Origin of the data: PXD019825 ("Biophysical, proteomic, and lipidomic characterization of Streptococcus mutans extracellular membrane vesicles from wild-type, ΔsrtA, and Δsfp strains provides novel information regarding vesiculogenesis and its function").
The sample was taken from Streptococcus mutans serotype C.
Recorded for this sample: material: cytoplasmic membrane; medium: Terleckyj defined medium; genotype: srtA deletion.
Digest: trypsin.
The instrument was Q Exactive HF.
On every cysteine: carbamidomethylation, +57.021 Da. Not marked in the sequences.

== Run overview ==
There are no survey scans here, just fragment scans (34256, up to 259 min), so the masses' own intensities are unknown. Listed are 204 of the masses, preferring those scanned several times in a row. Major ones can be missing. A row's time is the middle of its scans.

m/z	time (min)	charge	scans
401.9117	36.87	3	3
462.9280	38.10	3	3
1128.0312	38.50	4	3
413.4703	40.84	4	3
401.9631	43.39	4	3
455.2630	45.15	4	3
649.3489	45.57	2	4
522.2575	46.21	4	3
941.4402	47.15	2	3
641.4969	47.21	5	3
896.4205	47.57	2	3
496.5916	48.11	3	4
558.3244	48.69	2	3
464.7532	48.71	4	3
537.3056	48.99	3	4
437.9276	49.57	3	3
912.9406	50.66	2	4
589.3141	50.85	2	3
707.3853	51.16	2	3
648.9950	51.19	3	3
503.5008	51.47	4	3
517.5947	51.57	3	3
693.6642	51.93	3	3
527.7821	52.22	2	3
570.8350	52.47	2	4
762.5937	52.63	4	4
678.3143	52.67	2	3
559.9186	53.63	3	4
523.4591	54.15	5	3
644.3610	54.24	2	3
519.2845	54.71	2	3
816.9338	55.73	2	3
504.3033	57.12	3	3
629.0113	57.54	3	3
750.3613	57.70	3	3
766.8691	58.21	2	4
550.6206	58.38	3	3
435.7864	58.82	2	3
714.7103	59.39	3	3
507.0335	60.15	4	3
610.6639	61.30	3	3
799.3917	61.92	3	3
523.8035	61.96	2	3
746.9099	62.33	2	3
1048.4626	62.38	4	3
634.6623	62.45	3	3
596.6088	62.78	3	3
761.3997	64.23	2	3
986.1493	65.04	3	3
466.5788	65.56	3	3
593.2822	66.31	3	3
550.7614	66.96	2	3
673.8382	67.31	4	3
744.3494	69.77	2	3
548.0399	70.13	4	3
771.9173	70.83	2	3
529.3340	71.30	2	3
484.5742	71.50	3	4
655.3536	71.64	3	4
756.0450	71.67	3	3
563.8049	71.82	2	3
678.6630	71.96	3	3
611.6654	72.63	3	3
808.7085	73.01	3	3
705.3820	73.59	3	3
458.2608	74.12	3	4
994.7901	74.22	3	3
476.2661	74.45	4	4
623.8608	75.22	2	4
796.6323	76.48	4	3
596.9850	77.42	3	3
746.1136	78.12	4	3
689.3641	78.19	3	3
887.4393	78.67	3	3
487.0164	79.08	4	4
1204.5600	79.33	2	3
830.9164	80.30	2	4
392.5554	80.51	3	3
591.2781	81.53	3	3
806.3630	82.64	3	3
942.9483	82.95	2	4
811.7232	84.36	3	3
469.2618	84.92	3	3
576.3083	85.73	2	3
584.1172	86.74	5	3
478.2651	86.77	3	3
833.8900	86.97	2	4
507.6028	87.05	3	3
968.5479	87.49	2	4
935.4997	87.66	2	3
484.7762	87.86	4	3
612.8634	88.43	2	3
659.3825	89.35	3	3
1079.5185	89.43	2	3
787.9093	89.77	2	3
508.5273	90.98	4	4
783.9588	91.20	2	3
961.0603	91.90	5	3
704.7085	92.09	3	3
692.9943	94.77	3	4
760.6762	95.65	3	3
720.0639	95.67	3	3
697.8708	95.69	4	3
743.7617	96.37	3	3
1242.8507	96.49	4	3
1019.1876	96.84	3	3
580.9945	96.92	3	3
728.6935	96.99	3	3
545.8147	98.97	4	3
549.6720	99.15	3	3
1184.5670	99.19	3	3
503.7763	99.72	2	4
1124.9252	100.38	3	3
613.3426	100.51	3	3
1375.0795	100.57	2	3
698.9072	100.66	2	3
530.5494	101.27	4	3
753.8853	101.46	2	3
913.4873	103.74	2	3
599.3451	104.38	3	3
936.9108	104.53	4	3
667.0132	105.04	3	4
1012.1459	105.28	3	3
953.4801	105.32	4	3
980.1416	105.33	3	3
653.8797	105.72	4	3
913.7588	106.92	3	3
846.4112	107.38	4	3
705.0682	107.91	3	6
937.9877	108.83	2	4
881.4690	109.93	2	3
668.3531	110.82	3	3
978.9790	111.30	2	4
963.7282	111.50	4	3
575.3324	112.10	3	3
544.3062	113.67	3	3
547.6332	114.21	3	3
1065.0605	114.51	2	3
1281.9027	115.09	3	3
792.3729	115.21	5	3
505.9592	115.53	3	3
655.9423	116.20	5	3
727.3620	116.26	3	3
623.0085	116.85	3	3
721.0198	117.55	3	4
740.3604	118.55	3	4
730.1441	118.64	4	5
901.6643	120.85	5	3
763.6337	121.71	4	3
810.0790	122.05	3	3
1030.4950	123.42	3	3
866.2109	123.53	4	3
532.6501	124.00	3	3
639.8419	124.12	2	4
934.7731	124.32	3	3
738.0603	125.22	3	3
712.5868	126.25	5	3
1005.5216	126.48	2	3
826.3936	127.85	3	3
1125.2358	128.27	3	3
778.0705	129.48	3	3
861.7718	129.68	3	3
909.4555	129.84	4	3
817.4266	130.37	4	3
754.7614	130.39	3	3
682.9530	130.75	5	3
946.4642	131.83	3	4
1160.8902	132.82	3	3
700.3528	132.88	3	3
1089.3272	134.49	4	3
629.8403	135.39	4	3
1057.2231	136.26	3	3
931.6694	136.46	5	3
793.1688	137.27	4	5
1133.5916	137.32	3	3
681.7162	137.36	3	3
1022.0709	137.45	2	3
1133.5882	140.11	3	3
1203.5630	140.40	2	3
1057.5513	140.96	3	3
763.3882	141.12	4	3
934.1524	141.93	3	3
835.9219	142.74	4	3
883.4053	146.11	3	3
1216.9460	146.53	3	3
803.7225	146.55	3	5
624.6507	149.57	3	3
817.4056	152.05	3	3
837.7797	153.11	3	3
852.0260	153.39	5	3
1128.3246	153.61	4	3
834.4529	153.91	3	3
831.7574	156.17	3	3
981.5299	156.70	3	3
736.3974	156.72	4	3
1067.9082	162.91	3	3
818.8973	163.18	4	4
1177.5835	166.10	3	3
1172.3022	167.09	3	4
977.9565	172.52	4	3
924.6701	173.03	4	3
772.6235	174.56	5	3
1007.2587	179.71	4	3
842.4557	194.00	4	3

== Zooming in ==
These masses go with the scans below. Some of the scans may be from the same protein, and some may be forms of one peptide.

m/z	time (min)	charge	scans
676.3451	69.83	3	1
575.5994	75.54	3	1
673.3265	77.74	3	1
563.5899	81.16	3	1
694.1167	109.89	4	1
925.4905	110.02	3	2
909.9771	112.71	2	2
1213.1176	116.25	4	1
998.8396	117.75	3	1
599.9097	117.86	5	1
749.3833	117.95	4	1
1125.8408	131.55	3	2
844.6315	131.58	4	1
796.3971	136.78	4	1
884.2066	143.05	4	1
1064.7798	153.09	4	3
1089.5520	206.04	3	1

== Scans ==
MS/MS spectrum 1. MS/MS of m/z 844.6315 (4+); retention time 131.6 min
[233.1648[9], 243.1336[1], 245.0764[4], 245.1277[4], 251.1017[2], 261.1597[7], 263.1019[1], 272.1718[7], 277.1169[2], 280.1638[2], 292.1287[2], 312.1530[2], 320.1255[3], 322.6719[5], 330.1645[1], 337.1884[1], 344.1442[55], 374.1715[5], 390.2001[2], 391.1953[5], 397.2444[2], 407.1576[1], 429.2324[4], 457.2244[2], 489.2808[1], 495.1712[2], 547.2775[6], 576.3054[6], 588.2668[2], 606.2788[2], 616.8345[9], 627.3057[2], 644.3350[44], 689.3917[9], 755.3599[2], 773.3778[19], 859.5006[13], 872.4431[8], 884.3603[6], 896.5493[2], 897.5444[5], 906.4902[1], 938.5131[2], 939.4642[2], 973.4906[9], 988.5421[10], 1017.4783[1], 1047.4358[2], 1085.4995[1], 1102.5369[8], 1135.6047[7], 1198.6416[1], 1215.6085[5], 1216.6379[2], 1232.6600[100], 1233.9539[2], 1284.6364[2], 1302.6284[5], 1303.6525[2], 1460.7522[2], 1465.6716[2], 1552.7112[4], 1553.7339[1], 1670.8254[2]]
Top candidate: LFETDYDYQGSFDEISYSLETVEPGVTDR
Reliability: 0.99
Not ruled out: none found
Protein: Septation ring formation regulator EzrA (ezrA, Q8DTQ3)
Peak identities:
391.20 → y3
547.28 → y5
644.34 → y6
322.67 → y6^2
773.38 → y7
872.44 → y8
973.49 → y9
1102.54 → y10
1215.61 → y11
1302.63 → y12
261.16 → b2
390.20 → b3
606.28 → b5
884.36 → b7
1047.44 → b8
374.17 → y3-17
627.31 → y6-17
755.36 → y7-18
1085.50 → y10-17
1284.64 → y12-18
588.27 → b5-18
233.16 → a2
292.13 → int GSF
312.15 → int EIS-18
330.16 → int EIS
407.16 → int DYQ
495.17 → int TDYD
Further peaks fit a co-eluting peptide: DIDIPFEGIISNISR/2 at m/z 844.95, with b3 344.14, y4 489.28, y5 576.31, y6 689.39, y8 859.50, y9 988.54, y10 1135.60, y11 1232.66

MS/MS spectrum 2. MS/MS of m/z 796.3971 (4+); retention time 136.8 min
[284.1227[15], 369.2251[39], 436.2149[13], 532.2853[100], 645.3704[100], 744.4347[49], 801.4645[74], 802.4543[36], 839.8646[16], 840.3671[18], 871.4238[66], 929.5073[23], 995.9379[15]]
Top candidate: ELPEGYFAQINHFMNEVYAQGVIYPPR
Reliability: 0.60
Not ruled out: other, probability 0.40
Protein: Uracil-DNA glycosylase (ung, Q8DTV8), if the peptide is right
Peak identities:
369.23 → y3
532.29 → y4
645.37 → y5
744.43 → y6
801.46 → y7
929.51 → y8
284.12 → int PEG

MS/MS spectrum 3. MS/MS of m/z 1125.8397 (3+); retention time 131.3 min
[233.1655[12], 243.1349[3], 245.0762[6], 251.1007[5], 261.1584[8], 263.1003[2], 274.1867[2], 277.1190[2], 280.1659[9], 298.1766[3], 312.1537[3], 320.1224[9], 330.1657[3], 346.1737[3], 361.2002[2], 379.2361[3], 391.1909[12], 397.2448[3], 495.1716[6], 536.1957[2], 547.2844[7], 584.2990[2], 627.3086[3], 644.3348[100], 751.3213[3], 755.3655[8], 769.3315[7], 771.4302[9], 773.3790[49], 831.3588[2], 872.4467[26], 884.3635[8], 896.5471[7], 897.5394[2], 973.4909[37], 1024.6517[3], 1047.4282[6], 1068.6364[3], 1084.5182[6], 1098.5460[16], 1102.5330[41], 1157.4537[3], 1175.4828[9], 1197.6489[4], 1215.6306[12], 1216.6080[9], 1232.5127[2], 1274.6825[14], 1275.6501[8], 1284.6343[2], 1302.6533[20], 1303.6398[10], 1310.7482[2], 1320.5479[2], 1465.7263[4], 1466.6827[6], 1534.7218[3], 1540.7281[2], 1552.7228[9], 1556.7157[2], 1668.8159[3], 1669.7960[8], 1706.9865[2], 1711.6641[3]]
The same neutral mass as scan 1, in a different charge state and at about the same time. Recurring here: scan 1's y5, y6, y7, y8, y9, y10, y11 and y12.
Top candidate: LFETDYDYQGSFDEISYSLETVEPGVTDR
Reliability: 0.99
Not ruled out: none found
Protein: Septation ring formation regulator EzrA (ezrA, Q8DTQ3)
Peak identities:
391.19 → y3
547.28 → y5
644.33 → y6
773.38 → y7
872.45 → y8
973.49 → y9
1102.53 → y10
1215.63 → y11
1302.65 → y12
1465.73 → y13
1552.72 → y14
261.16 → b2
769.33 → b6
884.36 → b7
1047.43 → b8
1175.48 → b9
1232.51 → b10
627.31 → y6-17
755.37 → y7-18
1084.52 → y10-18
1284.63 → y12-18
1534.72 → y14-18
751.32 → b6-18
233.17 → a2
243.13 → int EI
245.08 → int DE
251.10 → int SY
263.10 → int FD
277.12 → int FE
312.15 → int EIS-18
330.17 → int EIS
495.17 → int TDYD

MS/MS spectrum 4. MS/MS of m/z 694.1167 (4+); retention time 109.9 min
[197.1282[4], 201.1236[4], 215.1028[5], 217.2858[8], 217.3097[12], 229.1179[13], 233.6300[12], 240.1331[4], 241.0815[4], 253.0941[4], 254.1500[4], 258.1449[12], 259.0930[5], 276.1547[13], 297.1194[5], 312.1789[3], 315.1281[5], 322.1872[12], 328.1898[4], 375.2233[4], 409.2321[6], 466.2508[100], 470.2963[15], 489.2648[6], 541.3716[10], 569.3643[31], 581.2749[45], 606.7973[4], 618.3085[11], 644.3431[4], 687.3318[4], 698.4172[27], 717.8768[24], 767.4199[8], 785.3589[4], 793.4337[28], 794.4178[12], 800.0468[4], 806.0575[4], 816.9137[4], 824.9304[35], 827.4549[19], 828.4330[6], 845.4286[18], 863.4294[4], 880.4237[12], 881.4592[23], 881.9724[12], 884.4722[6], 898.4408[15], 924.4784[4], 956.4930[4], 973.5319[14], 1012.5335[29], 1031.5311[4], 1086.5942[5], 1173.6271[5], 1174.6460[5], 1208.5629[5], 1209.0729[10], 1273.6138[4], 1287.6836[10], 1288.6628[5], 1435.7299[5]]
Top candidate: KLDLVEEGQLDVFNSLKNIENVEK
Reliability: 0.90
Not ruled out: none found
Protein: Septation ring formation regulator EzrA (ezrA, Q8DTQ3)
Peak identities:
276.15 → y2
375.22 → y3
489.26 → y4
618.31 → y5
845.43 → y7
973.53 → y8
1086.59 → y9
1173.63 → y10
1287.68 → y11
644.34 → y11^2
717.88 → y12^2
767.42 → y13^2
824.93 → y14^2
881.46 → y15^2
470.30 → b4
569.36 → b5
698.42 → b6
827.45 → b7
884.47 → b8
1012.53 → b9
258.14 → y2-18
956.49 → y8-17
541.37 → a5
201.12 → int SL
215.10 → int DV
229.12 → int LD
241.08 → int EE-18
259.09 → int EE
297.12 → int EGQ-18
315.13 → int EGQ
Further peaks fit a co-eluting peptide: ALHDNFSIKEGLMTTIHAYTGDQMVLDGPHR/5 at m/z 694.34, with y2 312.18, b3 322.19, y3 409.23, y4 466.25, y5 581.27, b7 785.36, y7 793.43, b8 898.44

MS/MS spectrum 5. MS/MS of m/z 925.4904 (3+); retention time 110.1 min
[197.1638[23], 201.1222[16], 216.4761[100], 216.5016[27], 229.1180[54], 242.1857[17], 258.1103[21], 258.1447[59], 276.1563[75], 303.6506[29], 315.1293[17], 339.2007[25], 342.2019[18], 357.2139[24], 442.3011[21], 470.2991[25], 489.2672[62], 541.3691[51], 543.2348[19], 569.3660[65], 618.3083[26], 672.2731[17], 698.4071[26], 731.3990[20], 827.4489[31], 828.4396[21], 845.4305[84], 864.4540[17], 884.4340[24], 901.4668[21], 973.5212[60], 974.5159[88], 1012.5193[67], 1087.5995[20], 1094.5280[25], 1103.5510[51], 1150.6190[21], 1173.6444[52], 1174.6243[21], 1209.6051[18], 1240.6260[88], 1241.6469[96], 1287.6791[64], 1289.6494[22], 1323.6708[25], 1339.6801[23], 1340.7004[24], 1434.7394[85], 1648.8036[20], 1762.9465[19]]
Top candidate: KLDLVEEGQLDVFN(+0.98)SLKNIENVEK
Reliability: 0.30
Not ruled out: KLDLVEEGQ(+0.98)LDVFNSLKNIENVEK, probability 0.15; KLDLVEEGQLDVFNSLKNIENVEK selected as M+1, probability 0.10; other, probability 0.45
Protein: Septation ring formation regulator EzrA (ezrA, Q8DTQ3), if the peptide is right
Peak identities, taking the likeliest candidate:
276.16 → y2
489.27 → y4
618.31 → y5
731.40 → y6
845.43 → y7
973.52 → y8
1173.64 → y10
1762.95 → y15
974.52 → y17^2
1103.55 → y19^2
1209.61 → y21^2
1323.67 → y23^2
242.19 → b2
357.21 → b3
470.30 → b4
569.37 → b5
698.41 → b6
827.45 → b7
1012.52 → b9
1240.63 → b11
901.47 → b16^2
258.14 → y2-18
1094.53 → y19-18^2
339.20 → b3-18
1241.65 → b22-17^2
442.30 → a4
541.37 → a5
201.12 → int SL
229.12 → int LD
315.13 → int EGQ
342.20 → int LDL

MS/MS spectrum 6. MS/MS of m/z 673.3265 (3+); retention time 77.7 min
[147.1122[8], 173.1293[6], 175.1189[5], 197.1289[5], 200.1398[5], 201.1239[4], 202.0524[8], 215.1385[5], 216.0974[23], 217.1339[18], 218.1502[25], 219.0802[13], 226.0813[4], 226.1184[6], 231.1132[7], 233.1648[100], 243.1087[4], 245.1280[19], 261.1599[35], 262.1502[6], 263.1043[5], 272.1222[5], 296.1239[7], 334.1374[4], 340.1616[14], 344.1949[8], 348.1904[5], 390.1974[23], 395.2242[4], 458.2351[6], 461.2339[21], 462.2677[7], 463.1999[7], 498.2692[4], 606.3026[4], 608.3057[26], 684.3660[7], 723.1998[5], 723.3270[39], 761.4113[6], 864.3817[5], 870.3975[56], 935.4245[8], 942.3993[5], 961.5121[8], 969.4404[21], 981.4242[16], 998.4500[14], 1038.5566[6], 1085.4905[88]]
Top candidate: RTNFSFSEIAEEACISR selected as M+1
Reliability: 0.80
Not ruled out: other, probability 0.20
Protein: Transcriptional regulator (SMU_1349, Q8DTI9), if the peptide is right
Peak identities:
175.12 → y1
262.15 → y2
864.38 → y7
935.42 → y8
606.30 → b5
969.44 → b8

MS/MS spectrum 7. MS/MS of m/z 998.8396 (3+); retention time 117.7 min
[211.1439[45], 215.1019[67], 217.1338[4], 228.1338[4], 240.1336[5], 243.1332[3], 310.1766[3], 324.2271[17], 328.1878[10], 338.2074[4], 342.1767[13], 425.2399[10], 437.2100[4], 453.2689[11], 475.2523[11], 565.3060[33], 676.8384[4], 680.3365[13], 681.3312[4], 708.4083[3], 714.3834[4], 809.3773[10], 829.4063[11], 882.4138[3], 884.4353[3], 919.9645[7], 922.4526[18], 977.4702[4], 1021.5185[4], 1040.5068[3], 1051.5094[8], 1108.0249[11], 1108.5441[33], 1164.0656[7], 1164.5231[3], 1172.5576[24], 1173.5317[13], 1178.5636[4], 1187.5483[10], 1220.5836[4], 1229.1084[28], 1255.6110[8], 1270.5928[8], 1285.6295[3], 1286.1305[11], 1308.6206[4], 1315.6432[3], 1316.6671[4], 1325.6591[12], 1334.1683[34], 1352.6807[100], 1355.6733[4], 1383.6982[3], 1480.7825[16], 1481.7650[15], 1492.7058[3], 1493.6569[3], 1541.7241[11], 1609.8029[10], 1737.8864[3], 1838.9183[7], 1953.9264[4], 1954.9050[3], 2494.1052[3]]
Top candidate: DVLPIIENFDTQEKPFSVLEDKFDR
Reliability: 0.99
Not ruled out: none found
Protein: Septation ring formation regulator EzrA (ezrA, Q8DTQ3)
Peak identities:
437.21 → y3
565.31 → y4
680.34 → y5
809.38 → y6
922.45 → y7
1021.52 → y8
1108.54 → y9
1255.61 → y10
1352.68 → y11
676.84 → y11^2
1480.78 → y12
1609.80 → y13
1737.89 → y14
1838.92 → y15
919.96 → y15^2
1953.93 → y16
977.47 → y16^2
1108.02 → y18^2
1172.56 → y19^2
1229.11 → y20^2
1285.63 → y21^2
1334.17 → y22^2
215.10 → b2
328.19 → b3
425.24 → b4
1164.07 → y19-17^2
1220.58 → y20-17^2
1325.66 → y22-17^2
310.18 → b3-18
211.14 → int LP
243.13 → int IE
324.23 → int LPI
453.27 → int PIIE
714.38 → int PIIENF

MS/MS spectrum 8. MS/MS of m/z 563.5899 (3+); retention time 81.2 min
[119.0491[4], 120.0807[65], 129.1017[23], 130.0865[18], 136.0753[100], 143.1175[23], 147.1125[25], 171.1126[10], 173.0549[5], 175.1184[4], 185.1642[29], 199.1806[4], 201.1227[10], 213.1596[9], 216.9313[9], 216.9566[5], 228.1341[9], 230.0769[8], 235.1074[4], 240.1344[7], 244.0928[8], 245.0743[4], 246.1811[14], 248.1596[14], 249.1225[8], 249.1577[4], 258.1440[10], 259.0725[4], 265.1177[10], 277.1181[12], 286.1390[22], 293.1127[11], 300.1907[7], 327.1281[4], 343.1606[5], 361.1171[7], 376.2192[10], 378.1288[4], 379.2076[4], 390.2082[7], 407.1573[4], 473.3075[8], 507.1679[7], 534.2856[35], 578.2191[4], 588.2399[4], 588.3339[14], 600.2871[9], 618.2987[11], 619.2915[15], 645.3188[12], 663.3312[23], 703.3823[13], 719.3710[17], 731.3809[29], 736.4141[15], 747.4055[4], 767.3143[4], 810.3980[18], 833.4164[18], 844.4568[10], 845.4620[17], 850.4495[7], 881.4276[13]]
Top candidate: AVDDFEMAFEGTGATK
Reliability: 0.99
Not ruled out: none found
Protein: Flavodoxin (IGS65_001860, A0AAX1K3W4)
Peak identities:
147.11 → y1
248.16 → y2
376.22 → y4
534.29 → y6
663.33 → y7
810.40 → y8
881.43 → y9
171.11 → b2
286.14 → b3
129.10 → y1-18
130.09 → y1-17
645.32 → y7-18
143.12 → a2
258.14 → a3
378.13 → int DDF
507.17 → int DDFE
120.08 → immonium F
Further peaks fit a co-eluting peptide: RNPYSLILLDEVEK/3 at m/z 563.65, with b5 618.30, y5 619.29, b6 731.38, y7 845.46

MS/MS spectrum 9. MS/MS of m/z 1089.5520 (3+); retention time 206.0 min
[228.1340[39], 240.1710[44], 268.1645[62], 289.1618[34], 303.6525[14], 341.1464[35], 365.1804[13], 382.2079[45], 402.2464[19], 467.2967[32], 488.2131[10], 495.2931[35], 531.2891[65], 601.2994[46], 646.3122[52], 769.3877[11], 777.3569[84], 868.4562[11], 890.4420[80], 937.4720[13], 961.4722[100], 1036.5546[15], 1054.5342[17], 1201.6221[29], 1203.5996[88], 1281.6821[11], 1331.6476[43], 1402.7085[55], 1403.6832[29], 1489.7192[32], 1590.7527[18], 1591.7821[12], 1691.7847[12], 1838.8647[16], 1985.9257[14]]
Top candidate: NLPGIPQDFLSVFFTTSAQLEALMDELNR
Reliability: 0.99
Not ruled out: none found
Protein: Septation ring formation regulator EzrA (ezrA, Q8DTQ3)
Peak identities:
289.16 → y2
402.25 → y3
531.29 → y4
646.31 → y5
777.36 → y6
890.44 → y7
961.47 → y8
1203.60 → y10
1331.65 → y11
1402.71 → y12
1489.72 → y13
1590.75 → y14
1838.86 → y16
1985.93 → y17
228.13 → b2
382.21 → b4
495.29 → b5
1281.68 → b12
365.18 → b4-17
467.30 → a5
268.16 → int LPG
341.15 → int PQD
488.21 → int PQDF
601.30 → int PQDFL

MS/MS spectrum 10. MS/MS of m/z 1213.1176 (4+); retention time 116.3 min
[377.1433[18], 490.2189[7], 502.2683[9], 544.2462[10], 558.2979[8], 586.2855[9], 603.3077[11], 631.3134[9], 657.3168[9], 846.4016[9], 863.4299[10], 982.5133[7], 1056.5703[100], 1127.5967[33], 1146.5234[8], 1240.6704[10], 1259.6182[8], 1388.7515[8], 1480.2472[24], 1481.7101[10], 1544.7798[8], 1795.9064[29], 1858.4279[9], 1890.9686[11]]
Top candidate: not identified

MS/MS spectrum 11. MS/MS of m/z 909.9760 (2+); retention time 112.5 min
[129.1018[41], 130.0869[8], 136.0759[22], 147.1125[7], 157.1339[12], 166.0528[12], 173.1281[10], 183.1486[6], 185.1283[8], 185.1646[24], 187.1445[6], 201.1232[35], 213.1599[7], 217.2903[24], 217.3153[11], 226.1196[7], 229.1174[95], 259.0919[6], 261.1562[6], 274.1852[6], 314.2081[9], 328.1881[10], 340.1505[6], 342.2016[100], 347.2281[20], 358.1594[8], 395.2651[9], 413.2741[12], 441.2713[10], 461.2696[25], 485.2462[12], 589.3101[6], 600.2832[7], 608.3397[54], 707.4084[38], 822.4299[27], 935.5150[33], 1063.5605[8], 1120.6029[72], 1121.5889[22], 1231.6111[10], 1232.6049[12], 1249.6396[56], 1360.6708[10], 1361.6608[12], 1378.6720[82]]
Top candidate: LDLVEEGQLDVFNSLK
Reliability: 0.99
Not ruled out: none found
Protein: Septation ring formation regulator EzrA (ezrA, Q8DTQ3)
Peak identities:
147.11 → y1
347.23 → y3
461.27 → y4
608.34 → y5
707.41 → y6
822.43 → y7
935.52 → y8
1063.56 → y9
1120.60 → y10
1249.64 → y11
1378.67 → y12
229.12 → b2
342.20 → b3
441.27 → b4
129.10 → y1-18
130.09 → y1-17
1231.61 → y11-18
1232.60 → y11-17
1360.67 → y12-18
1361.66 → y12-17
201.12 → a2
314.21 → a3
413.27 → a4
185.16 → int LV-28
213.16 → int LV
259.09 → int EE
328.19 → int DLV
340.15 → int VEE-18
358.16 → int VEE

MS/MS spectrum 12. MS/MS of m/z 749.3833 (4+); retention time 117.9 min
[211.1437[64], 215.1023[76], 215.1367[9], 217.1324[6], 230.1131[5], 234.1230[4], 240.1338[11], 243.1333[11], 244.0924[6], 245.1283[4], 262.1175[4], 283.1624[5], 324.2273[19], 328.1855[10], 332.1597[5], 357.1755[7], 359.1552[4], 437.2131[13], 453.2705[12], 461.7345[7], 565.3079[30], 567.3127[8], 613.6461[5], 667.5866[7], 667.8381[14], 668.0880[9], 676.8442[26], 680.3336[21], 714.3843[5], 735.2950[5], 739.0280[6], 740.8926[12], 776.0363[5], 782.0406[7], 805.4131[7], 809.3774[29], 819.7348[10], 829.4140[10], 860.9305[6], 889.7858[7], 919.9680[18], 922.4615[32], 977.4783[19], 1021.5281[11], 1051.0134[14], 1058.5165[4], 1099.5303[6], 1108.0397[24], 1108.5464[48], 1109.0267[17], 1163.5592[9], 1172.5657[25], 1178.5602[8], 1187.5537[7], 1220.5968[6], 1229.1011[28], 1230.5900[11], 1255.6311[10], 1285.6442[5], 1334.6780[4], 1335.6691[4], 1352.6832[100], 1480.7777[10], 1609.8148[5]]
The same neutral mass as scan 7, in a different charge state and at about the same time. Shared peaks include that scan's y12, y13, y15^2, y16^2, y18^2, y19^2, y20^2 and y21^2.
Top candidate: DVLPIIENFDTQEKPFSVLEDKFDR
Reliability: 0.99
Not ruled out: none found
Protein: Septation ring formation regulator EzrA (ezrA, Q8DTQ3)
Peak identities:
437.21 → y3
565.31 → y4
680.33 → y5
809.38 → y6
922.46 → y7
461.73 → y7^2
1021.53 → y8
1255.63 → y10
1352.68 → y11
676.84 → y11^2
1480.78 → y12
740.89 → y12^2
1609.81 → y13
805.41 → y13^2
919.97 → y15^2
613.65 → y15^3
977.48 → y16^2
1051.01 → y17^2
1108.04 → y18^2
739.03 → y18^3
1172.57 → y19^2
782.04 → y19^3
1229.10 → y20^2
819.73 → y20^3
1285.64 → y21^2
889.79 → y22^3
667.59 → y22^4
215.10 → b2
328.19 → b3
332.16 → y5-17^2
1334.68 → y11-18
667.84 → y11-18^2
860.93 → y14-17^2
1099.53 → y18-17^2
1163.56 → y19-18^2
211.14 → int LP
215.14 → int IE-28
217.13 → int PF-28
230.11 → int TQ
234.12 → int NF-28
243.13 → int IE
244.09 → int EN
245.13 → int PF
262.12 → int NF
324.23 → int LPI
357.18 → int IEN
359.16 → int TQE
453.27 → int PIIE
567.31 → int PIIEN
714.38 → int PIIENF
1108.55 → y18^2+i

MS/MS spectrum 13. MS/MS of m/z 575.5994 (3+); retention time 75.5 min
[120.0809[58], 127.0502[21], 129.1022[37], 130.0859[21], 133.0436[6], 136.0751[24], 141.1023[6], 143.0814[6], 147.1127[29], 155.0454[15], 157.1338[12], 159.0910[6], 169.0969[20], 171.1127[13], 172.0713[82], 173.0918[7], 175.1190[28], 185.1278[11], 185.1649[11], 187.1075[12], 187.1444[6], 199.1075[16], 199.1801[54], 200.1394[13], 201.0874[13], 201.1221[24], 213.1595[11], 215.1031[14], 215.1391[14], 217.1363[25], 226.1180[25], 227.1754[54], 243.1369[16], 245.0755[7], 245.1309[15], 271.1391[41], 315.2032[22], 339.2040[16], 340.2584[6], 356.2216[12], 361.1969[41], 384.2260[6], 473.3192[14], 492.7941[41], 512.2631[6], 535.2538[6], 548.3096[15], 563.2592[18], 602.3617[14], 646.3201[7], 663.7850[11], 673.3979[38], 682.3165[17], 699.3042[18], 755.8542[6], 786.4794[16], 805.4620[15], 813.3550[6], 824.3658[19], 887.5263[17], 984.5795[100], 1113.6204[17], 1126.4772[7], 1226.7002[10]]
Top candidate: VDLAAEDEDIENLEK with a sodium ion in place of a proton (+21.982 Da); the site is not settled
Reliability: 0.40
Not ruled out: other, probability 0.60
Protein: Flavodoxin (IGS65_001860, A0AAX1K3W4), if the peptide is right
Peak identities:
147.11 → y1
1126.48 → y9
663.79 → y11^2
699.30 → y12^2
755.85 → y13^2
813.36 → y14^2
215.10 → b2
129.10 → y1-18
130.09 → y1-17
243.14 → y4-18^2
187.11 → a2

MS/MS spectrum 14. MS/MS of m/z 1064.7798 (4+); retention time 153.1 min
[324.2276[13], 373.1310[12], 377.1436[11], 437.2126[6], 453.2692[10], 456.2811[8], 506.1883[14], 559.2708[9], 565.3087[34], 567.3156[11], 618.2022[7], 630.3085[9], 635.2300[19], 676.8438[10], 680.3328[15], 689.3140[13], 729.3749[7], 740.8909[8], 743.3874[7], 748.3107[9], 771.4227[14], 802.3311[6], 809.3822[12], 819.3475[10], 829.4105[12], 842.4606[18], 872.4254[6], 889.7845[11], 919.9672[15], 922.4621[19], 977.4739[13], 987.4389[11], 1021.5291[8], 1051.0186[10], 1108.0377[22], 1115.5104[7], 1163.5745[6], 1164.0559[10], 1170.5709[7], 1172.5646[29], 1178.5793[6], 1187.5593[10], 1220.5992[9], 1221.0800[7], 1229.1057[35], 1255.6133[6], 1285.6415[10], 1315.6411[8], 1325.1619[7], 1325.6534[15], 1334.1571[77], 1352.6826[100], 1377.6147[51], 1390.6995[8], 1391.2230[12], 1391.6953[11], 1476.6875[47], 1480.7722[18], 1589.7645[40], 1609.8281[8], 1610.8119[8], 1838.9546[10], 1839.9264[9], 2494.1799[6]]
Relative to scan 12, this peptide measures about 1261.59 Da heavier. Recurring here: scan 12's y15^2, y16^2, y17^2, y18^2, y19^2, y20^2, y21^2 and y22^3. Moved by the same mass: that scan's b2 to 1476.69 (b13 here), b3 to 1589.76 (b14 here).
Top candidate: DFNEEIASVEKDVLPIIENFDTQEKPFSVLEDKFDR
Reliability: 0.99
Not ruled out: none found
Protein: Septation ring formation regulator EzrA (ezrA, Q8DTQ3)
Peak identities:
437.21 → y3
565.31 → y4
680.33 → y5
809.38 → y6
922.46 → y7
1021.53 → y8
1255.61 → y10
1352.68 → y11
676.84 → y11^2
1480.77 → y12
740.89 → y12^2
1609.83 → y13
1838.95 → y15
919.97 → y15^2
977.47 → y16^2
1051.02 → y17^2
1108.04 → y18^2
1172.56 → y19^2
1229.11 → y20^2
1285.64 → y21^2
1334.16 → y22^2
889.78 → y22^3
1390.70 → y23^2
377.14 → b3
506.19 → b4
635.23 → b5
748.31 → b6
819.35 → b7
1377.61 → b12
689.31 → b12^2
1476.69 → b13
1589.76 → b14
1163.57 → y19-18^2
1164.06 → y19-17^2
1220.60 → y20-17^2
1325.16 → y22-18^2
1325.65 → y22-17^2
618.20 → b5-17
802.33 → b7-17
987.44 → b9-18
1315.64 → b23-17^2
324.23 → int LPI
453.27 → int PIIE
456.28 → int KDVL
567.32 → int PIIEN

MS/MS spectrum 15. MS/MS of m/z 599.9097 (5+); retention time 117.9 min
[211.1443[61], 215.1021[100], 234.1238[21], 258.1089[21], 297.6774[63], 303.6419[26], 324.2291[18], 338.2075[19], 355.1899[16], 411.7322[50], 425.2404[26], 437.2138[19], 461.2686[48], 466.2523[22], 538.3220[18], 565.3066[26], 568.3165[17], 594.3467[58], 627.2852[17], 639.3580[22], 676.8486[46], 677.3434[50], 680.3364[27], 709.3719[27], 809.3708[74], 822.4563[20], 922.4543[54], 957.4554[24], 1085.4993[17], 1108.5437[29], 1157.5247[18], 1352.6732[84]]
Top candidate: DVLPIIENFDTQEKPFSVLEDKFDR selected as M+1
Reliability: 0.85
Not ruled out: other, probability 0.15
Protein: Septation ring formation regulator EzrA (ezrA, Q8DTQ3)
Peak identities:
437.21 → y3
565.31 → y4
680.34 → y5
809.37 → y6
922.45 → y7
1108.54 → y9
1352.67 → y11
676.85 → y11^2
215.10 → b2
425.24 → b4
538.32 → b5
211.14 → int LP
258.11 → int QE
324.23 → int LPI

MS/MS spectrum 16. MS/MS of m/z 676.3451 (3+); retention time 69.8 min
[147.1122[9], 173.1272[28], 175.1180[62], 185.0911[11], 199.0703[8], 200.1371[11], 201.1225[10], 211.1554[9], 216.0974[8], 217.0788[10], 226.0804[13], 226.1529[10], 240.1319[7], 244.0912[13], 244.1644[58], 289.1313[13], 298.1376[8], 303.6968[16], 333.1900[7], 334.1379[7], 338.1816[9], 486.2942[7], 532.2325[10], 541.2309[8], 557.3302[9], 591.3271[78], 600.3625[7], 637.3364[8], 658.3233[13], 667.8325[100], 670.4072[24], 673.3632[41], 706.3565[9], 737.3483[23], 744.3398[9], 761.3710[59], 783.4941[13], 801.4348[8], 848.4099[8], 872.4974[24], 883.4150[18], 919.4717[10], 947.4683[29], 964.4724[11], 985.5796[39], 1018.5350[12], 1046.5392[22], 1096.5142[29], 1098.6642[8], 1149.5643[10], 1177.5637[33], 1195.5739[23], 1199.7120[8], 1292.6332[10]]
Top candidate: FSDHLHQDTYILAELPK
Reliability: 0.99
Not ruled out: none found
Protein: Cystathionine gamma-synthase (IGS65_000130, A0AAX1K2R8)
Peak identities:
147.11 → y1
244.16 → y2
486.29 → y4
557.33 → y5
670.41 → y6
783.49 → y7
737.35 → b6
541.23 → b9^2
226.15 → y2-18
637.34 → y11-17^2
532.23 → b9-18^2
883.42 → b15-18^2
Further peaks fit a co-eluting peptide: RVGWFDSVVMR/2 at m/z 676.35, with y1 175.12, y5 591.33, y6 706.36, b6 761.37, b8 947.47, b9 1046.54, y9 1096.51

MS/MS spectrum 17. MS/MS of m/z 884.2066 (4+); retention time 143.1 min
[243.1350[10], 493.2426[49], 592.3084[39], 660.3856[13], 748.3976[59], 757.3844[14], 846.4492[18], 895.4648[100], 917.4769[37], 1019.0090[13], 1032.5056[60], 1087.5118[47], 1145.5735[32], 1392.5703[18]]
Top candidate: INTKDGQIELSNDVIATVVGGSANEIFGVVGMASK
Reliability: 0.60
Not ruled out: other, probability 0.40
Protein: Asp23/Gls24 family envelope stress response protein (IGS65_006670, A0AAX1K0X0), if the peptide is right
Peak identities:
493.24 → y5
592.31 → y6
748.40 → y8
895.46 → y9
757.38 → b7

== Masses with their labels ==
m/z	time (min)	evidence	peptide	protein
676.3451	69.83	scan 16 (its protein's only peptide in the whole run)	FSDHLHQDTYILAELPK	Cystathionine gamma-synthase (A0AAX1K2R8) (rests on one peptide)
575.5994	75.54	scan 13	VDLAAEDEDIENLEK + a sodium ion in place of a proton (+21.982 Da) (site open) (only a guess)	Flavodoxin (A0AAX1K3W4), if the peptide is right
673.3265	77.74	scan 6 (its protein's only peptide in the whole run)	RTNFSFSEIAEEACISR selected as M+1 (uncertain)	Transcriptional regulator (Q8DTI9), if the peptide is right (rests on one peptide)
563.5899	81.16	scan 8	AVDDFEMAFEGTGATK	Flavodoxin (A0AAX1K3W4)
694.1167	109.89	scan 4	KLDLVEEGQLDVFNSLKNIENVEK	ezrA
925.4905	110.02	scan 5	KLDLVEEGQLDVFN(+0.98)SLKNIENVEK (only a guess)	ezrA, if the peptide is right
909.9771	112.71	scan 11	LDLVEEGQLDVFNSLK	ezrA
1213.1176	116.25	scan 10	unassigned	-
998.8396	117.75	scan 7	DVLPIIENFDTQEKPFSVLEDKFDR	ezrA
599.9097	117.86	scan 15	DVLPIIENFDTQEKPFSVLEDKFDR selected as M+1	ezrA
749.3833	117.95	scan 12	DVLPIIENFDTQEKPFSVLEDKFDR	ezrA
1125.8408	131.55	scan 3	LFETDYDYQGSFDEISYSLETVEPGVTDR	ezrA
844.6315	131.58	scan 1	LFETDYDYQGSFDEISYSLETVEPGVTDR	ezrA
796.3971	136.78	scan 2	ELPEGYFAQINHFMNEVYAQGVIYPPR (uncertain)	ung, if the peptide is right
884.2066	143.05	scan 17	INTKDGQIELSNDVIATVVGGSANEIFGVVGMASK (uncertain)	Asp23/Gls24 family envelope stress response protein (A0AAX1K0X0), if the peptide is right
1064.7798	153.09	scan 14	DFNEEIASVEKDVLPIIENFDTQEKPFSVLEDKFDR	ezrA
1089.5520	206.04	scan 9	NLPGIPQDFLSVFFTTSAQLEALMDELNR	ezrA

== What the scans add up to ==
- Scans 1, 3, 4, 7, 9, 11, 12, 14 and 15: 6 peptides of Septation ring formation regulator EzrA (ezrA, Q8DTQ3). These scans cover residues 355-390, 394-417, 441-469 and 532-560 of its 574 residues. Scan 5 may belong here too.